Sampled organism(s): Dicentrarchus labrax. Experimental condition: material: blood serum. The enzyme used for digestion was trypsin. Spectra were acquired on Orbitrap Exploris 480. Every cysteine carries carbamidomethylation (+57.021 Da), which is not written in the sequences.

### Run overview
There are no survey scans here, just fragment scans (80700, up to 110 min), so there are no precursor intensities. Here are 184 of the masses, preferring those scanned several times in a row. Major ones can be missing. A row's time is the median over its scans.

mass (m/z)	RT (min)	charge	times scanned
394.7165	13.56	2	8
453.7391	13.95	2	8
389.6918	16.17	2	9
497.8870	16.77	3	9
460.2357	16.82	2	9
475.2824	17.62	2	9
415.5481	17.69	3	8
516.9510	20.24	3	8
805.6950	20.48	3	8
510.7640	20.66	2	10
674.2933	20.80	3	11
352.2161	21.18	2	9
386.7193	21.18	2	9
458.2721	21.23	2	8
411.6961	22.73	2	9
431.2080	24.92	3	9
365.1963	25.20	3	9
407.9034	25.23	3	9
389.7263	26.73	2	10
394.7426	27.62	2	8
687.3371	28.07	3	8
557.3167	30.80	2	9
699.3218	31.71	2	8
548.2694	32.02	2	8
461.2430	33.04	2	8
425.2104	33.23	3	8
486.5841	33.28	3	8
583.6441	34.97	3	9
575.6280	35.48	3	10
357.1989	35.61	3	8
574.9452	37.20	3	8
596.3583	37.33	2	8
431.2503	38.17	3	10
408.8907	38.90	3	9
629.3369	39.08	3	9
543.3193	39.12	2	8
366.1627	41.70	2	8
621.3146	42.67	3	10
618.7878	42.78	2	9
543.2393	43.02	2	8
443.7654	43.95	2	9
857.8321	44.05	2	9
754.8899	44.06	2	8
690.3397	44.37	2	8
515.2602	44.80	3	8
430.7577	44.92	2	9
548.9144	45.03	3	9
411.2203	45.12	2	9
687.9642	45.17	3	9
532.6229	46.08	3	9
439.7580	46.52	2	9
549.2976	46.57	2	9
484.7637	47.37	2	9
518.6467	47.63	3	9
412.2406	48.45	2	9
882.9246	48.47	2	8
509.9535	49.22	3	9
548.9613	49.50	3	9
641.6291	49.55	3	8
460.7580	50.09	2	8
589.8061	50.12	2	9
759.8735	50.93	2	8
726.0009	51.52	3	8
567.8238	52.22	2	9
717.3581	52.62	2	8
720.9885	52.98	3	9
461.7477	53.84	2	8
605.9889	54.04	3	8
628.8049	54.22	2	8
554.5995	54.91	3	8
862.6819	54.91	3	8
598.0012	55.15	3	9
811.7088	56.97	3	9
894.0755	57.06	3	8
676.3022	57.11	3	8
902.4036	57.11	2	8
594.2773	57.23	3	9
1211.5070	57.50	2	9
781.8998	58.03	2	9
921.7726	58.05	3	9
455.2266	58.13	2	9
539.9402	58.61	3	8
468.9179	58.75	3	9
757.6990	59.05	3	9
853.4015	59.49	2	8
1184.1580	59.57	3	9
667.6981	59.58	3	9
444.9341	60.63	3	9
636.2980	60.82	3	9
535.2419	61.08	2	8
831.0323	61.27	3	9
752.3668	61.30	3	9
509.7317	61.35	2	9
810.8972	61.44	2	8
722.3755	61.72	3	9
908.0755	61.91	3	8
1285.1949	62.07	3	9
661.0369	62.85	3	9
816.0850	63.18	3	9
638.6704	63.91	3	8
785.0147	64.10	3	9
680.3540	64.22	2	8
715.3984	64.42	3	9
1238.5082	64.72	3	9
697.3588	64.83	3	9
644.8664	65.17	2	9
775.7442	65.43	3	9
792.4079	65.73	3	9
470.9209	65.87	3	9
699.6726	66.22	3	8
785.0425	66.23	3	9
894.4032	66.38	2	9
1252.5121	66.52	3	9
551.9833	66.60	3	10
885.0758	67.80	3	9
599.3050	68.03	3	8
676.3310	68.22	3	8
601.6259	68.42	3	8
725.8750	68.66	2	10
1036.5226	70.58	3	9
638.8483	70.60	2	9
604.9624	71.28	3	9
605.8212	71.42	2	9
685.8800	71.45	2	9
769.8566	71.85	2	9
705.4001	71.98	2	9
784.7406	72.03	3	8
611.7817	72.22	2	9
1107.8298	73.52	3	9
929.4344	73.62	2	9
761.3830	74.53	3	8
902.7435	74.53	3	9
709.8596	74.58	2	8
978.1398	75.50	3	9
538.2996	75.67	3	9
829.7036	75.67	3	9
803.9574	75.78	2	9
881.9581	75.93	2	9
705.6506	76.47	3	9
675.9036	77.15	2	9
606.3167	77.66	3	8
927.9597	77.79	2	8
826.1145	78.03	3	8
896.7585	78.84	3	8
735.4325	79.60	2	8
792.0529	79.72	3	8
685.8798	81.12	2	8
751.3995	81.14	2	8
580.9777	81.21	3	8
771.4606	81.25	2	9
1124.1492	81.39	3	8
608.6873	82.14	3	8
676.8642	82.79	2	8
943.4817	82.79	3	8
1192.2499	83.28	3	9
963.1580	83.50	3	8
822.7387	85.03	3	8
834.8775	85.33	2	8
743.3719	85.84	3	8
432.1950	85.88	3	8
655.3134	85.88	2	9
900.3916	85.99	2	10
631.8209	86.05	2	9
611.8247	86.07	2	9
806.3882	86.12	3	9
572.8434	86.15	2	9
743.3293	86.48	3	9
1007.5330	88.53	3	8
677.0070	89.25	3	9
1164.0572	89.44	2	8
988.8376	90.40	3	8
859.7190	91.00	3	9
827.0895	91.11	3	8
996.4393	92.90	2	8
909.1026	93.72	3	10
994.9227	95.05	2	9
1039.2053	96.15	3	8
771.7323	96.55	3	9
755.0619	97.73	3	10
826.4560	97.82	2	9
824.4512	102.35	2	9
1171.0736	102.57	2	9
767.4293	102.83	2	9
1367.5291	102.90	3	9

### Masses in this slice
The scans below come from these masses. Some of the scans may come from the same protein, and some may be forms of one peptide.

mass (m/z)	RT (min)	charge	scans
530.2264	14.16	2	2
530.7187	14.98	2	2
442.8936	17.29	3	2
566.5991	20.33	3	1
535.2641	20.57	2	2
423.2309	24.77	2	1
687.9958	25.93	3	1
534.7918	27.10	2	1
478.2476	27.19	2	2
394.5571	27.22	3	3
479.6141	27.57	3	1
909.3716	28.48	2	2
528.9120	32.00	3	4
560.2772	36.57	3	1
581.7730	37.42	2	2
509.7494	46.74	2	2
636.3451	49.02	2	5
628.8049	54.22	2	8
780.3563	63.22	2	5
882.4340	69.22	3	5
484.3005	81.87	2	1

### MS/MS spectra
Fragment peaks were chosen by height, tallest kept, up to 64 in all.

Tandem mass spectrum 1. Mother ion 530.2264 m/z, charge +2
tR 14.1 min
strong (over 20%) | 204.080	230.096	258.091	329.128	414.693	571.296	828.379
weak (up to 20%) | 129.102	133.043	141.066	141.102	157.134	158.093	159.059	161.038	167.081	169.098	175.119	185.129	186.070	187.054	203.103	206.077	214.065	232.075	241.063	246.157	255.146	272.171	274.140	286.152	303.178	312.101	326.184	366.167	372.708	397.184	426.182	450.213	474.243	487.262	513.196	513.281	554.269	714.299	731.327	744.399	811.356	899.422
Labelled peaks:
175.119 → y1
246.157 → y2
474.243 → y4
571.296 → y5
286.152 → y5^2+
731.327 → y6
366.167 → y6^2+
828.379 → y7
414.693 → y7^2+
899.422 → y8
450.213 → y8^2+
232.075 → b2
329.128 → b3
158.093 → y1-NH3
554.269 → y5-NH3
714.299 → y6-NH3
811.356 → y7-NH3
214.065 → b2-H2O
133.043 → a1
204.080 → a2
141.102 → AP-CO internal
169.098 → AP internal
230.096 → PC-CO internal
258.091 → PC internal
397.184 → PNNA internal
426.182 → APCP internal
Best candidate: CAPCPNNAR (very strong)

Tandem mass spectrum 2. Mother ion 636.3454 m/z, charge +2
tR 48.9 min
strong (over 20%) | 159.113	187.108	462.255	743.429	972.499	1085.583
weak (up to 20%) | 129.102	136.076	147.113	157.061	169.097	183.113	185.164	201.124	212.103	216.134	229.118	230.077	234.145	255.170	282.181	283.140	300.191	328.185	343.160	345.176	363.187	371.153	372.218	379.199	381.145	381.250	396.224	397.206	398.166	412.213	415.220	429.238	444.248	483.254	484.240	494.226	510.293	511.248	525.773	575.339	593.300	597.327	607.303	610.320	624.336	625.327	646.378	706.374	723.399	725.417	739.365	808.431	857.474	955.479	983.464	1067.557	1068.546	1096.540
Labelled peaks:
147.113 → y1
234.145 → y2
363.187 → y3
462.255 → y4
575.339 → y5
646.378 → y6
743.429 → y7
372.218 → y7^2+
857.474 → y8
429.238 → y8^2+
972.499 → y9
1085.583 → y10
187.108 → b2
300.191 → b3
415.220 → b4
129.102 → y1-H2O
216.134 → y2-H2O
345.176 → y3-H2O
444.248 → y4-H2O
725.417 → y7-H2O
955.479 → y9-NH3
169.097 → b2-H2O
282.181 → b3-H2O
397.206 → b4-H2O
511.248 → b5-H2O
159.113 → a2
201.124 → LD-CO internal
212.103 → NP internal
229.118 → LD internal
230.077 → DN internal
283.140 → NPA internal
328.185 → VLD internal
343.160 → LDN internal
381.250 → PAIV internal
396.224 → NPAI internal
398.166 → DNPA internal
510.293 → PAIVE internal
597.327 → PAIVES internal
Best candidate: SVLDNPAIVESK (very strong)

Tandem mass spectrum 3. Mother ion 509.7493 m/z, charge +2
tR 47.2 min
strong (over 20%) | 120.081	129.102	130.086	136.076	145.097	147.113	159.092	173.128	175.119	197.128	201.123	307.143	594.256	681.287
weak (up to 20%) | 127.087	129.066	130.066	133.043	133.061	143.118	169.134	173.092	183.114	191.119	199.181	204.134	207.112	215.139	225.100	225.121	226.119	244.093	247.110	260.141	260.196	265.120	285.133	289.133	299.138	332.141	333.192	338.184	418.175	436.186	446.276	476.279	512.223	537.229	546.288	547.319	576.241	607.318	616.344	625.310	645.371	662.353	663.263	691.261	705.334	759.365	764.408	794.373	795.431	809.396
Labelled peaks:
147.113 → y1
307.143 → y2
436.186 → y3
537.229 → y4
594.256 → y5
681.287 → y6
794.373 → y7
225.121 → b2
129.102 → y1-H2O
130.086 → y1-NH3
289.133 → y2-H2O
418.175 → y3-H2O
576.241 → y5-H2O
332.141 → y6-H2O^2+
207.112 → b2-H2O
197.128 → a2
133.043 → C(cam) immonium
Best candidate: [Gln->pyro-Glu]-QILSGTECK (very strong)

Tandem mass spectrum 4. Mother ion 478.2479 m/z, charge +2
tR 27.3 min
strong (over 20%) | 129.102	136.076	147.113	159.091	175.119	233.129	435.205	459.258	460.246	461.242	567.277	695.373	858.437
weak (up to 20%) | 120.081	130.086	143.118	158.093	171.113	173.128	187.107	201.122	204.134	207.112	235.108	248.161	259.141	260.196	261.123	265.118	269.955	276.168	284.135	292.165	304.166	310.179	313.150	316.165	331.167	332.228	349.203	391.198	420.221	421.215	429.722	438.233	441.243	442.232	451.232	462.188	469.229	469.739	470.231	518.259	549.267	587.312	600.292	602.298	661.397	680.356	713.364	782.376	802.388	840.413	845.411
Labelled peaks:
147.113 → y1
310.179 → y2
438.233 → y3
567.277 → y4
695.373 → y5
858.437 → y6
429.722 → y6^2+
261.123 → b2
518.259 → b4
129.102 → y1-H2O
130.086 → y1-NH3
292.165 → y2-H2O
420.221 → y3-H2O
549.267 → y4-H2O
233.129 → a2
469.739 → parent-NH3^2+
136.076 → Y immonium
Best candidate: PYKEQYK (very strong)

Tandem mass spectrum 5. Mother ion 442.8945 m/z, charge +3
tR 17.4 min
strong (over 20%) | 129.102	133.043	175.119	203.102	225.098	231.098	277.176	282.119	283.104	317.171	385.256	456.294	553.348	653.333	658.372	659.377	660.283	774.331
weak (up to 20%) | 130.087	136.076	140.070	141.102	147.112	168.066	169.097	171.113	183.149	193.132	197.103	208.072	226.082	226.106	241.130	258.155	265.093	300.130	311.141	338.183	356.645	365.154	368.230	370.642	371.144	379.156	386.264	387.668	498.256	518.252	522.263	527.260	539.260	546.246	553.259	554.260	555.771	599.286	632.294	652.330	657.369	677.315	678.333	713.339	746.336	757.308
Labelled peaks:
175.119 → y1
385.256 → y3
193.132 → y3^2+
456.294 → y4
553.348 → y5
277.176 → y5^2+
258.155 → b2
546.246 → b4
660.283 → b5
774.331 → b6
387.668 → b6^2+
368.230 → y3-NH3
241.130 → b2-NH3
757.308 → b6-NH3
379.156 → b6-NH3^2+
518.252 → a4
632.294 → a5
746.336 → a6
133.043 → C(cam) immonium
Best candidate: TRQCNNPAPLR (very strong)

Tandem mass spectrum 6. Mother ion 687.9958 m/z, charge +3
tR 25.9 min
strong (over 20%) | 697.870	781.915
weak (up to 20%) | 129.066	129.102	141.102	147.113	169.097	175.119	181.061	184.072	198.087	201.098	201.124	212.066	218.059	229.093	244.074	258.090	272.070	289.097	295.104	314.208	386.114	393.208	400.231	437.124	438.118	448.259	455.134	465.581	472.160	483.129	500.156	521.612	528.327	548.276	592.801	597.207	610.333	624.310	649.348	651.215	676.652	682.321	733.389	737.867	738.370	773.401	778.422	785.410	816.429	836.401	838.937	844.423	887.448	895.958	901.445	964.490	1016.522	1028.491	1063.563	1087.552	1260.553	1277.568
Labelled peaks:
175.119 → y1
400.231 → y4
528.327 → y5
785.410 → y7
393.208 → y7^2+
1028.491 → y10
592.801 → y11^2+
649.348 → y12^2+
697.870 → y13^2+
733.389 → y14^2+
781.915 → y15^2+
838.937 → y16^2+
895.958 → y17^2+
272.070 → b2
386.114 → b3
500.156 → b4
597.207 → b5
1277.568 → b12
773.401 → y15-NH3^2+
887.448 → y17-NH3^2+
483.129 → b4-NH3
651.215 → b6-NH3
1260.553 → b12-NH3
244.074 → a2
472.160 → a4
682.321 → parent-NH3^3+
141.102 → PA-CO internal
169.097 → PA internal
201.098 → NN-CO internal
229.093 → NN internal
258.090 → PC internal
610.333 → PLRGGE internal
Best candidate: [Gln->pyro-Glu]-QCNNPAPLRGGEPCKGPAR (very strong)

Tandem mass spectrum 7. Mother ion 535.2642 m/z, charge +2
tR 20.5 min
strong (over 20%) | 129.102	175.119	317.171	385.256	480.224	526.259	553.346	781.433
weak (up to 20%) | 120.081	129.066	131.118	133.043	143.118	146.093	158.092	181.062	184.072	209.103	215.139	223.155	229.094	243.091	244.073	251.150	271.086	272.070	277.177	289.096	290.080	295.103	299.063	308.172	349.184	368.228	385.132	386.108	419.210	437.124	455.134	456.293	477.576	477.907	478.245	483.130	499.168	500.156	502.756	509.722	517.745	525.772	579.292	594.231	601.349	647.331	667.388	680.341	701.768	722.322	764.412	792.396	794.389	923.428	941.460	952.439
Against scan 5, this peptide measures about 257.15 Da lighter. The peaks in common include scan 5's y1, y3, y4, y5 and y5^2+. Shifted by that mass: scan 5's b4 to 289.096 (b2 here).
Labelled peaks:
175.119 → y1
385.256 → y3
456.293 → y4
553.346 → y5
277.177 → y5^2+
667.388 → y6
781.433 → y7
941.460 → y8
289.096 → b2
158.092 → y1-NH3
368.228 → y3-NH3
764.412 → y7-NH3
271.086 → b2-H2O
272.070 → b2-NH3
385.132 → b3-H2O
499.168 → b4-H2O
500.156 → b4-NH3
526.259 → parent-H2O^2+
229.094 → NN internal
133.043 → C(cam) immonium
Best candidate: QCNNPAPLR (very strong)
Further peaks fit a co-eluting peptide: VAHLEKENTVMSSR, charge 3, m/z 534.28; its peaks: b3 308.172, y3 349.184, y4 480.224, y5 579.292, y6 680.341, y8 923.428

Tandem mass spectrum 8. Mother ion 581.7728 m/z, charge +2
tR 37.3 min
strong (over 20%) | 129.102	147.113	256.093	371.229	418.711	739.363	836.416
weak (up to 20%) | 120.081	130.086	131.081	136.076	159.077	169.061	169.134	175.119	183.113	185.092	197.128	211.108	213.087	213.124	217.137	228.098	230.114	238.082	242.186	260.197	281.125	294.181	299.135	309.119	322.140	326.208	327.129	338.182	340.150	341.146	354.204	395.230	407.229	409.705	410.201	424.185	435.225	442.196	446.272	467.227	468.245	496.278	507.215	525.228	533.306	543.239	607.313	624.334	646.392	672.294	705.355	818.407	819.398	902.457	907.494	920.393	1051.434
Labelled peaks:
147.113 → y1
294.181 → y2
395.230 → y3
496.278 → y4
624.334 → y5
739.363 → y6
836.416 → y7
418.711 → y7^2+
169.061 → b2
256.093 → b3
327.129 → b4
424.185 → b5
129.102 → y1-H2O
130.086 → y1-NH3
607.313 → y5-NH3
818.407 → y7-H2O
409.705 → y7-H2O^2+
410.201 → y7-NH3^2+
238.082 → b3-H2O
309.119 → b4-H2O
228.098 → a3
299.135 → a4
131.081 → SA-CO internal
159.077 → SA internal
185.092 → PD-CO internal
213.087 → PD internal
230.114 → QT internal
341.146 → PDQ internal
442.196 → PDQT internal
543.239 → PDQTT internal
120.081 → F immonium
Best candidate: [Gln->pyro-Glu]-QGSAPDQTTFK (very strong)

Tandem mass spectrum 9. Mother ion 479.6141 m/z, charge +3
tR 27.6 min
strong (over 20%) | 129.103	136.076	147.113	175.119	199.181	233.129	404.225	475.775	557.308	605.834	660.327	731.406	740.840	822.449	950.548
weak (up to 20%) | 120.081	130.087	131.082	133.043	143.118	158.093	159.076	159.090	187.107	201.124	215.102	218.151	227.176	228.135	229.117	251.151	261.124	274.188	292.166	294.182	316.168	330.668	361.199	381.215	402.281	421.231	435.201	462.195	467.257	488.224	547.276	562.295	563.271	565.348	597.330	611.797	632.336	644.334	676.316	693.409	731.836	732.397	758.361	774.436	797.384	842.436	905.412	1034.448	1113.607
Labelled peaks:
175.119 → y1
274.188 → y2
402.281 → y3
565.348 → y4
693.409 → y5
822.449 → y6
950.548 → y7
475.775 → y7^2+
1113.607 → y8
557.308 → y8^2+
605.834 → y9^2+
404.225 → y9^3+
227.176 → b2
158.093 → y1-NH3
199.181 → a2
233.129 → PY-CO internal
261.124 → PY internal
292.166 → YK internal
136.076 → Y immonium
Best candidate: LLPYKEQYKVR (very strong)

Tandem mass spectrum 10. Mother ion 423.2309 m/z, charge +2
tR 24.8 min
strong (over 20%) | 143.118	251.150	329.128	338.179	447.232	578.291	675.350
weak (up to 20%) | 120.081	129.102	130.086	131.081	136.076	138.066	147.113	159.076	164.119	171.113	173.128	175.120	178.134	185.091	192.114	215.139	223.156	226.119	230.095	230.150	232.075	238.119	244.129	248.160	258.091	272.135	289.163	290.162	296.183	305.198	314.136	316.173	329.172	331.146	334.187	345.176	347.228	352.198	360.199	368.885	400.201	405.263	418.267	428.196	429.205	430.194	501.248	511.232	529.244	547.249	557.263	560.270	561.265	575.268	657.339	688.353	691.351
Labelled peaks:
147.113 → y1
248.160 → y2
347.228 → y3
418.267 → y4
578.291 → y5
675.350 → y6
338.179 → y6^2+
171.113 → b2
428.196 → b4
129.102 → y1-H2O
130.086 → y1-NH3
230.150 → y2-H2O
561.265 → y5-NH3
657.339 → y6-H2O
329.172 → y6-H2O^2+
143.118 → a2
400.201 → a4
230.095 → PC-CO internal
232.075 → CA internal
258.091 → PC internal
329.128 → PCA internal
331.146 → CAV internal
529.244 → PCAVT internal
Best candidate: GIPCAVTK (very strong)

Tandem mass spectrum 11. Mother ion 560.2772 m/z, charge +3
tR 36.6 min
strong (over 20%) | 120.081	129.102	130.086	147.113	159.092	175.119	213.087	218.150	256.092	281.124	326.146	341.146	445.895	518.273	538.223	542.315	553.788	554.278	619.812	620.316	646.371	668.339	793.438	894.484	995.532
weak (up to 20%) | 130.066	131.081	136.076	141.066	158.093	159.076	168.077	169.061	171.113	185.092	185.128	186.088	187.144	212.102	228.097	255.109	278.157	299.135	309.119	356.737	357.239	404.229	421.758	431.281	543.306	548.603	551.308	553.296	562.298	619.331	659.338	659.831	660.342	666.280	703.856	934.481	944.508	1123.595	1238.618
Labelled peaks:
147.113 → y1
218.150 → y2
404.229 → y3
518.273 → y4
646.371 → y5
793.438 → y6
894.484 → y7
995.532 → y8
1123.595 → y9
562.298 → y9^2+
1238.618 → y10
619.812 → y10^2+
668.339 → y11^2+
703.856 → y12^2+
186.088 → b2
129.102 → y1-H2O
130.086 → y1-NH3
553.296 → y9-H2O^2+
553.788 → y9-NH3^2+
659.338 → y11-H2O^2+
659.831 → y11-NH3^2+
168.077 → b2-H2O
169.061 → b2-NH3
255.109 → b3-H2O
256.092 → b3-NH3
326.146 → b4-H2O
538.223 → b6-H2O
666.280 → b7-H2O
158.093 → a2
554.278 → parent-H2O^3+
131.081 → SA-CO internal
141.066 → SA-H2O internal
159.076 → SA internal
185.092 → PD-CO internal
213.087 → PD internal
341.146 → PDQ internal
120.081 → F immonium
159.092 → W immonium
620.316 → y10^2+ iso1
Best candidate: QGSAPDQTTFKNWAK (very strong)

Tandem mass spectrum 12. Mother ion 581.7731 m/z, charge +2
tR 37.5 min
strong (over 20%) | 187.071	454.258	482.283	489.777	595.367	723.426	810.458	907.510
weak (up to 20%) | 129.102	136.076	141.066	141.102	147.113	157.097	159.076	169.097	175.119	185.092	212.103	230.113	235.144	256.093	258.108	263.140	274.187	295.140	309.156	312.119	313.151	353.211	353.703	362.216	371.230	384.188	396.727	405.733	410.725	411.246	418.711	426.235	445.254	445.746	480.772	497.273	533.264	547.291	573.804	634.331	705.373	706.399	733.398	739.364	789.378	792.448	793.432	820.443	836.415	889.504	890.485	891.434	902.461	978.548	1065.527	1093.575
The same precursor as scan 8 and at about the same time. The peaks in common include scan 8's b3, y1, y6, y7 and y7^2+.
Labelled peaks:
147.113 → y1
739.364 → y6
836.415 → y7
418.711 → y7^2+
256.093 → b3
129.102 → y1-H2O
141.066 → a2
Best candidate: [Gln->pyro-Glu]-QGSAPDQTTFK (strong)

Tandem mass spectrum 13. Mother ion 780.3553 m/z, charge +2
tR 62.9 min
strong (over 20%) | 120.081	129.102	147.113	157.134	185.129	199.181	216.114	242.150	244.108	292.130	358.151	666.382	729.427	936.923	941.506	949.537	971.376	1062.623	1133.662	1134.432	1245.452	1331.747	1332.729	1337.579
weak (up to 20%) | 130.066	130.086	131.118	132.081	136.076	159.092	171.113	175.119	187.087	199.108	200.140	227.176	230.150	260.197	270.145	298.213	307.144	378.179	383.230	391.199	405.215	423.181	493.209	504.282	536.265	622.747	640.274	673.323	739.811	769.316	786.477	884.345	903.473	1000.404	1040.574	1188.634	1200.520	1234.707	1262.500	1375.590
Labelled peaks:
147.113 → y1
307.144 → y2
378.179 → y3
493.209 → y4
640.274 → y5
769.316 → y6
884.345 → y7
971.376 → y8
1134.432 → y9
1262.500 → y10
1375.590 → y11
185.129 → b2
298.213 → b3
129.102 → y1-H2O
130.086 → y1-NH3
622.747 → y10-H2O^2+
157.134 → a2
405.215 → LQY internal
120.081 → F immonium
136.076 → Y immonium
Best candidate: ALLQYSDEFDACK (very strong)

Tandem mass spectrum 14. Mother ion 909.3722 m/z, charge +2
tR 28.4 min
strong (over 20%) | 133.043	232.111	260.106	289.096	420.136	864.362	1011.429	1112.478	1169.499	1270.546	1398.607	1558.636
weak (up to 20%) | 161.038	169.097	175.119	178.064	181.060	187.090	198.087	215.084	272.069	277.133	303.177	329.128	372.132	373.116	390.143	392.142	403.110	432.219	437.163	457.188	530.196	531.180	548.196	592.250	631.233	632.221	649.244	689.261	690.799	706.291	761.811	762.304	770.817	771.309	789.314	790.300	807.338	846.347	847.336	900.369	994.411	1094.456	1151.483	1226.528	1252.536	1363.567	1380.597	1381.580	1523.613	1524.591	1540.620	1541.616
Labelled peaks:
175.119 → y1
303.177 → y2
432.219 → y3
592.250 → y4
706.291 → y5
807.338 → y6
864.362 → y7
1011.429 → y8
1112.478 → y9
1169.499 → y10
1270.546 → y11
1398.607 → y12
1558.636 → y13
260.106 → b2
420.136 → b3
548.196 → b4
649.244 → b5
689.261 → y5-NH3
846.347 → y7-H2O
847.336 → y7-NH3
994.411 → y8-NH3
1151.483 → y10-H2O
1252.536 → y11-H2O
1380.597 → y12-H2O
1381.580 → y12-NH3
690.799 → y12-H2O^2+
1540.620 → y13-H2O
1541.616 → y13-NH3
770.817 → y13-H2O^2+
771.309 → y13-NH3^2+
631.233 → b5-H2O
632.221 → b5-NH3
133.043 → a1
232.111 → a2
392.142 → a3
900.369 → parent-H2O^2+
289.096 → CQ internal
372.132 → CQT-H2O internal
390.143 → CQT internal
Best candidate: CVCQTGTFGTNCEQR (very strong)

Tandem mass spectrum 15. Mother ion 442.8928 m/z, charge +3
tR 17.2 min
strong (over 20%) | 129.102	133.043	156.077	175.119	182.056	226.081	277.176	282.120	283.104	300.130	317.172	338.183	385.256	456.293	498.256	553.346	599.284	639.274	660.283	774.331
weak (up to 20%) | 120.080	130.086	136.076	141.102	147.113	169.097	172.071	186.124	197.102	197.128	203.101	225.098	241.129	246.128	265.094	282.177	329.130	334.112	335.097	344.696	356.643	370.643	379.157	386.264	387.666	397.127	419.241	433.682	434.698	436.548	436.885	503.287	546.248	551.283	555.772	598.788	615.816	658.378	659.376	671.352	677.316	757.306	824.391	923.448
Same precursor as scan 5 and at about the same time. The peaks in common include scan 5's b5, b6, b6^2+, y1, y3, y4, y5 and y5^2+.
Labelled peaks:
175.119 → y1
385.256 → y3
456.293 → y4
553.346 → y5
277.176 → y5^2+
546.248 → b4
660.283 → b5
774.331 → b6
387.666 → b6^2+
241.129 → b2-NH3
757.306 → b6-NH3
379.157 → b6-NH3^2+
133.043 → C(cam) immonium
Best candidate: TRQCNNPAPLR (very strong)

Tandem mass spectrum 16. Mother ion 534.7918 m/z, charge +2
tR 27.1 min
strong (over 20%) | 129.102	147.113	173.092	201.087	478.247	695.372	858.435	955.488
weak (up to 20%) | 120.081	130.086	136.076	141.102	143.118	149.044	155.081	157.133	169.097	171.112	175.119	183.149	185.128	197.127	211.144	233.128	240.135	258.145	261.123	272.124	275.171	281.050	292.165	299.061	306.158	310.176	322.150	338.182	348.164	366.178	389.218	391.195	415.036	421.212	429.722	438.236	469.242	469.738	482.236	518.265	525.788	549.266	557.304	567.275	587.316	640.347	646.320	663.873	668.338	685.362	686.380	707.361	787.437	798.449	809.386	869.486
Compared with scan 4, the neutral mass is about 113.09 Da heavier. Shared peaks include that scan's y1, y2, y3, y4, y5, y6 and y6^2+.
Labelled peaks:
147.113 → y1
310.176 → y2
438.236 → y3
567.275 → y4
695.372 → y5
858.435 → y6
429.722 → y6^2+
955.488 → y7
478.247 → y7^2+
211.144 → b2
129.102 → y1-H2O
130.086 → y1-NH3
292.165 → y2-H2O
421.212 → y3-NH3
549.266 → y4-H2O
469.242 → y7-H2O^2+
469.738 → y7-NH3^2+
183.149 → a2
525.788 → parent-H2O^2+
233.128 → PY-CO internal
240.135 → KE-H2O internal
258.145 → KE internal
261.123 → PY internal
389.218 → PYK internal
518.265 → PYKE internal
646.320 → PYKEQ internal
809.386 → PYKEQY internal
136.076 → Y immonium
Best candidate: LPYKEQYK (very strong)

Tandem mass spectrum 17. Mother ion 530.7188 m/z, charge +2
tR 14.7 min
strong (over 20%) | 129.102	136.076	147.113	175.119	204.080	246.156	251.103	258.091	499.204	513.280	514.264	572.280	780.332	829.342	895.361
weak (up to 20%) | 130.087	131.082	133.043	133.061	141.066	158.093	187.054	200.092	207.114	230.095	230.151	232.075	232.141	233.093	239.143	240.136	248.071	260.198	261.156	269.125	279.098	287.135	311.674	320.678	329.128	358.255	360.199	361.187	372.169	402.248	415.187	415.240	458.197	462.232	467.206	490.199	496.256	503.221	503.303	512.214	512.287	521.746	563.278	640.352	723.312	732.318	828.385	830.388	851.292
Compared with scan 1, the neutral mass is about 0.98 Da heavier. Recurring here: that scan's b2, b3, y1 and y2. Shifted by that mass, divided by the ion's charge: scan 1's y5 to 572.280, y7^2+ to 415.187.
Labelled peaks:
175.119 → y1
246.156 → y2
360.199 → y3
572.280 → y5
415.187 → y7^2+
232.075 → b2
329.128 → b3
158.093 → y1-NH3
458.197 → y4-NH3
133.043 → a1
204.080 → a2
Best candidate: CAPCPN[Deamidated]NAR (moderate); or CAPCPNN[Deamidated]AR (very weak)
Positional isomers that this scan does not fully resolve.

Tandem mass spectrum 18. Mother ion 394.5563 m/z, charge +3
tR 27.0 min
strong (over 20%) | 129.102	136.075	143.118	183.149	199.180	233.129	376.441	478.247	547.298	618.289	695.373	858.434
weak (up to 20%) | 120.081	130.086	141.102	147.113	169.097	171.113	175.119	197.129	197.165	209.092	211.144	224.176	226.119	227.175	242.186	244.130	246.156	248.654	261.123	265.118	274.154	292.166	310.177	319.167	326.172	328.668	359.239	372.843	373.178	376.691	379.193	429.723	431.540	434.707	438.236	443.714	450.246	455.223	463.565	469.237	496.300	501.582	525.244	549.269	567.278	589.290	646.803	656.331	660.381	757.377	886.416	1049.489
Compared with scan 16, this peptide measures about 113.08 Da heavier. Recurring here: that scan's y1, y2, y3, y4, y5, y6, y6^2+ and y7^2+.
Labelled peaks:
147.113 → y1
310.177 → y2
438.236 → y3
567.278 → y4
695.373 → y5
858.434 → y6
429.723 → y6^2+
478.247 → y7^2+
319.167 → y7^3+
227.175 → b2
129.102 → y1-H2O
130.086 → y1-NH3
292.166 → y2-H2O
549.269 → y4-H2O
199.180 → a2
136.075 → Y immonium
Best candidate: LLPYKEQYK (very strong)

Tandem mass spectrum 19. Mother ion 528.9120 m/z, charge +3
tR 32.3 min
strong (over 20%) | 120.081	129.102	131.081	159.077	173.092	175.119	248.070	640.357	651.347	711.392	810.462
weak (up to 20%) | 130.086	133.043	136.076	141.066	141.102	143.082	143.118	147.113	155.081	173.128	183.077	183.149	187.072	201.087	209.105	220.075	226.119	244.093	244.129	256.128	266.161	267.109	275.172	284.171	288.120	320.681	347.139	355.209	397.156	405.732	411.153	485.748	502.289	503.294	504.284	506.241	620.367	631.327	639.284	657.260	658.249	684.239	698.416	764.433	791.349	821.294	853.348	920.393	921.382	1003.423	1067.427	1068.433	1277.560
Labelled peaks:
175.119 → y1
226.119 → y3^2+
651.347 → y5
764.433 → y6
267.109 → b2
684.239 → b5
821.294 → b6
411.153 → b6^2+
120.081 → F immonium
133.043 → C(cam) immonium
Best candidate: HEEQCHISIFER (very strong)

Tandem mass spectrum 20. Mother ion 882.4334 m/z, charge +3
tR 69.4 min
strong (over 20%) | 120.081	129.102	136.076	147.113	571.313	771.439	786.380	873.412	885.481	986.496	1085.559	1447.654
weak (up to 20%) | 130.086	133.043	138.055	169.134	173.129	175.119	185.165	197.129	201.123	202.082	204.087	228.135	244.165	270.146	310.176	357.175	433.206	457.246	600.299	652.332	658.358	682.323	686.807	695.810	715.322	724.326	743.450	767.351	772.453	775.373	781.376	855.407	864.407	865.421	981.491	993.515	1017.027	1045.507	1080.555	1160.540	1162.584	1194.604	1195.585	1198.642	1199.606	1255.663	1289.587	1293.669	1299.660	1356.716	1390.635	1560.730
Labelled peaks:
147.113 → y1
310.176 → y2
457.246 → y3
786.380 → y6
873.412 → y7
986.496 → y8
1085.559 → y9
1198.642 → y10
1255.663 → y11
1356.716 → y12
1195.585 → y21^2+
571.313 → b5
658.358 → b6
771.439 → b7
885.481 → b8
1045.507 → b9
1160.540 → b10
1289.587 → b11
1390.635 → b12
695.810 → b12^2+
1447.654 → b13
724.326 → b13^2+
1560.730 → b14
129.102 → y1-H2O
130.086 → y1-NH3
682.323 → y5-NH3
855.407 → y7-H2O
120.081 → b2-NH3^2+
686.807 → b12-H2O^2+
715.322 → b13-H2O^2+
173.129 → SL-CO internal
201.123 → SL internal
228.135 → LN internal
133.043 → C(cam) immonium
136.076 → Y immonium
Best candidate: VRESVSLNCDETGLVLSSQNFYK (very strong)

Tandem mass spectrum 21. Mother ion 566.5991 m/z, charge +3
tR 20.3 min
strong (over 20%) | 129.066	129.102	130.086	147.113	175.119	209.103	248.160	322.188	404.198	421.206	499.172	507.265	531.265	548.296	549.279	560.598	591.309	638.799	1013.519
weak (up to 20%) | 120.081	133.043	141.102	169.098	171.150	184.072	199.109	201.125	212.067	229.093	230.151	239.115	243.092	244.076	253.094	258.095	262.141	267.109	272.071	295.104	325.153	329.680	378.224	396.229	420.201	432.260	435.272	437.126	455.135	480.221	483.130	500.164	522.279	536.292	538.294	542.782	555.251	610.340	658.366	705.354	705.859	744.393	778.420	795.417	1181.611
Compared with scan 7, the neutral mass is about 628.26 Da heavier. Moved by the same mass, divided by the ion's charge: scan 7's y3 to 1013.519 (y9 here), y5 to 1181.611 (y11 here), y5^2+ to 591.309 (y11^2+ here).
Labelled peaks:
147.113 → y1
404.198 → y3
1013.519 → y9
507.265 → y9^2+
542.782 → y10^2+
1181.611 → y11
591.309 → y11^2+
705.354 → y13^2+
129.102 → y1-H2O
130.086 → y1-NH3
272.071 → b2-NH3
499.172 → b4-H2O
638.799 → b12-H2O^2+
560.598 → parent-H2O^3+
133.043 → C(cam) immonium
705.859 → y13^2+ iso1
Best candidate: QCNNPAPLRGGEPCK (strong)

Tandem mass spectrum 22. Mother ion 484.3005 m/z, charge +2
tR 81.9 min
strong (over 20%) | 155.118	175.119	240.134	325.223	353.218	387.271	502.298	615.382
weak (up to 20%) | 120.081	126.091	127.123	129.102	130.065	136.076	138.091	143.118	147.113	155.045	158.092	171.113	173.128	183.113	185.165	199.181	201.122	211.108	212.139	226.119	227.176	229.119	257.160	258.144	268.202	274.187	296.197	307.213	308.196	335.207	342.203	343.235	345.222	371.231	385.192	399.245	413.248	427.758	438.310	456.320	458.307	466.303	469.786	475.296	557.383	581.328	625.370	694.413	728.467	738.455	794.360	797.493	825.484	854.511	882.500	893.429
Labelled peaks:
175.119 → y1
274.187 → y2
387.271 → y3
502.298 → y4
615.382 → y5
308.196 → y5^2+
728.467 → y6
797.493 → y7
399.245 → y7^2+
171.113 → b2
240.134 → b3
353.218 → b4
466.303 → b5
581.328 → b6
694.413 → b7
158.092 → y1-NH3
257.160 → y2-NH3
335.207 → b4-H2O
143.118 → a2
212.139 → a3
325.223 → a4
438.310 → a5
475.296 → parent-H2O^2+
155.118 → LS[Dehydrated]-CO internal
183.113 → LS[Dehydrated] internal
199.181 → II-CO internal
201.122 → ID-CO internal
227.176 → II internal
229.119 → ID internal
296.197 → LS[Dehydrated]I internal
342.203 → IID internal
Best candidate: GLS[Dehydrated]IIDLVR (strong)

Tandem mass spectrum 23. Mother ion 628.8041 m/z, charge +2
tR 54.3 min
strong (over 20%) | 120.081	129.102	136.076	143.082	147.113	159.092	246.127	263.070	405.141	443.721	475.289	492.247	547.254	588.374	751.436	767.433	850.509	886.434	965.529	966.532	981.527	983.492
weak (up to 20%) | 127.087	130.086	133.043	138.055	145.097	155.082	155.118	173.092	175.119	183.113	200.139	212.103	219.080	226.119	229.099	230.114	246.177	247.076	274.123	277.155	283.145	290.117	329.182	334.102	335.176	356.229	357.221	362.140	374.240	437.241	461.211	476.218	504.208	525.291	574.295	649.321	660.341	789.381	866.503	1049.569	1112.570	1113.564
Labelled peaks:
147.113 → y1
335.176 → y3
547.254 → y5
660.341 → y6
789.381 → y7
886.434 → y8
443.721 → y8^2+
983.492 → y9
492.247 → y9^2+
274.123 → b2
129.102 → y1-H2O
130.086 → y1-NH3
133.043 → a1
246.127 → a2
437.241 → LPPE internal
649.321 → PPEIPD internal
Best candidate: CLPPEIPDGMK (very strong)
Further peaks fit a co-eluting peptide: AAM[Oxidation]DVYLTQVK, charge 2, m/z 627.82; its peaks: b2 143.082, b3 290.117, y3 374.240, b4 405.141, y4 475.289, y5 588.374, y6 751.436, y7 850.509, y8 965.529, y9 1112.570

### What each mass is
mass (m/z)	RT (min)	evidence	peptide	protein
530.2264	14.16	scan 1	CAPCPNNAR	Complement component 6, duplicate 2 (A0A8P4KJ15)
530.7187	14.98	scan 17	CAPCPN[Deamidated]NAR (site uncertain)	Complement component 6, duplicate 2 (A0A8P4KJ15)
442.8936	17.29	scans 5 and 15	TRQCNNPAPLR	Complement component 6, duplicate 2 (A0A8P4KJ15)
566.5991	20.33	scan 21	QCNNPAPLRGGEPCK	Complement component 6, duplicate 2 (A0A8P4KJ15)
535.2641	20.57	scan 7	QCNNPAPLR	Complement component 6, duplicate 2 (A0A8P4KJ15)
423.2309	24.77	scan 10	GIPCAVTK	Complement component 6, duplicate 2 (A0A8P4KJ15)
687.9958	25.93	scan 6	[Gln->pyro-Glu]-QCNNPAPLRGGEPCKGPAR	Complement component 6, duplicate 2 (A0A8P4KJ15)
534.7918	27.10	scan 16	LPYKEQYK	Complement component 6, duplicate 2 (A0A8P4KJ15)
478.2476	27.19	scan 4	PYKEQYK	Complement component 6, duplicate 2 (A0A8P4KJ15)
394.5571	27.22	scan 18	LLPYKEQYK	Complement component 6, duplicate 2 (A0A8P4KJ15)
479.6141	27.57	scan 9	LLPYKEQYKVR	Complement component 6, duplicate 2 (A0A8P4KJ15)
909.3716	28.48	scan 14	CVCQTGTFGTNCEQR	Complement component 6, duplicate 2 (A0A8P4KJ15)
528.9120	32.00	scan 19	HEEQCHISIFER	Complement component 6, duplicate 2 (A0A8P4KJ15)
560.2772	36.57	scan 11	QGSAPDQTTFKNWAK	Complement component 6, duplicate 2 (A0A8P4KJ15)
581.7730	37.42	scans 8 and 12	[Gln->pyro-Glu]-QGSAPDQTTFK	Complement component 6, duplicate 2 (A0A8P4KJ15)
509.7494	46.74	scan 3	[Gln->pyro-Glu]-QILSGTECK	Complement component 6, duplicate 2 (A0A8P4KJ15)
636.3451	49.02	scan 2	SVLDNPAIVESK	Complement component 6, duplicate 2 (A0A8P4KJ15)
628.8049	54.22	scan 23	CLPPEIPDGMK	Complement component 6, duplicate 2 (A0A8P4KJ15)
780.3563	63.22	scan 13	ALLQYSDEFDACK	Complement component 6, duplicate 2 (A0A8P4KJ15)
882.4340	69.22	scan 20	VRESVSLNCDETGLVLSSQNFYK	Complement component 6, duplicate 2 (A0A8P4KJ15)
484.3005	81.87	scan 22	GLS[Dehydrated]IIDLVR	Complement component 6, duplicate 2 (A0A8P4KJ15)

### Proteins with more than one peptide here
- Scans 1, 2, 3, 4, 5, 6, 7, 8, 9, 10, 11, 12, 13, 14, 15, 16, 17, 18, 19, 20, 21, 22 and 23: 20 peptides of Complement component 6, duplicate 2 (LOC127370008, A0A8P4KJ15). These scans cover residues 465-508, 515-560, 591-623 and 708-750 of its 941 residues.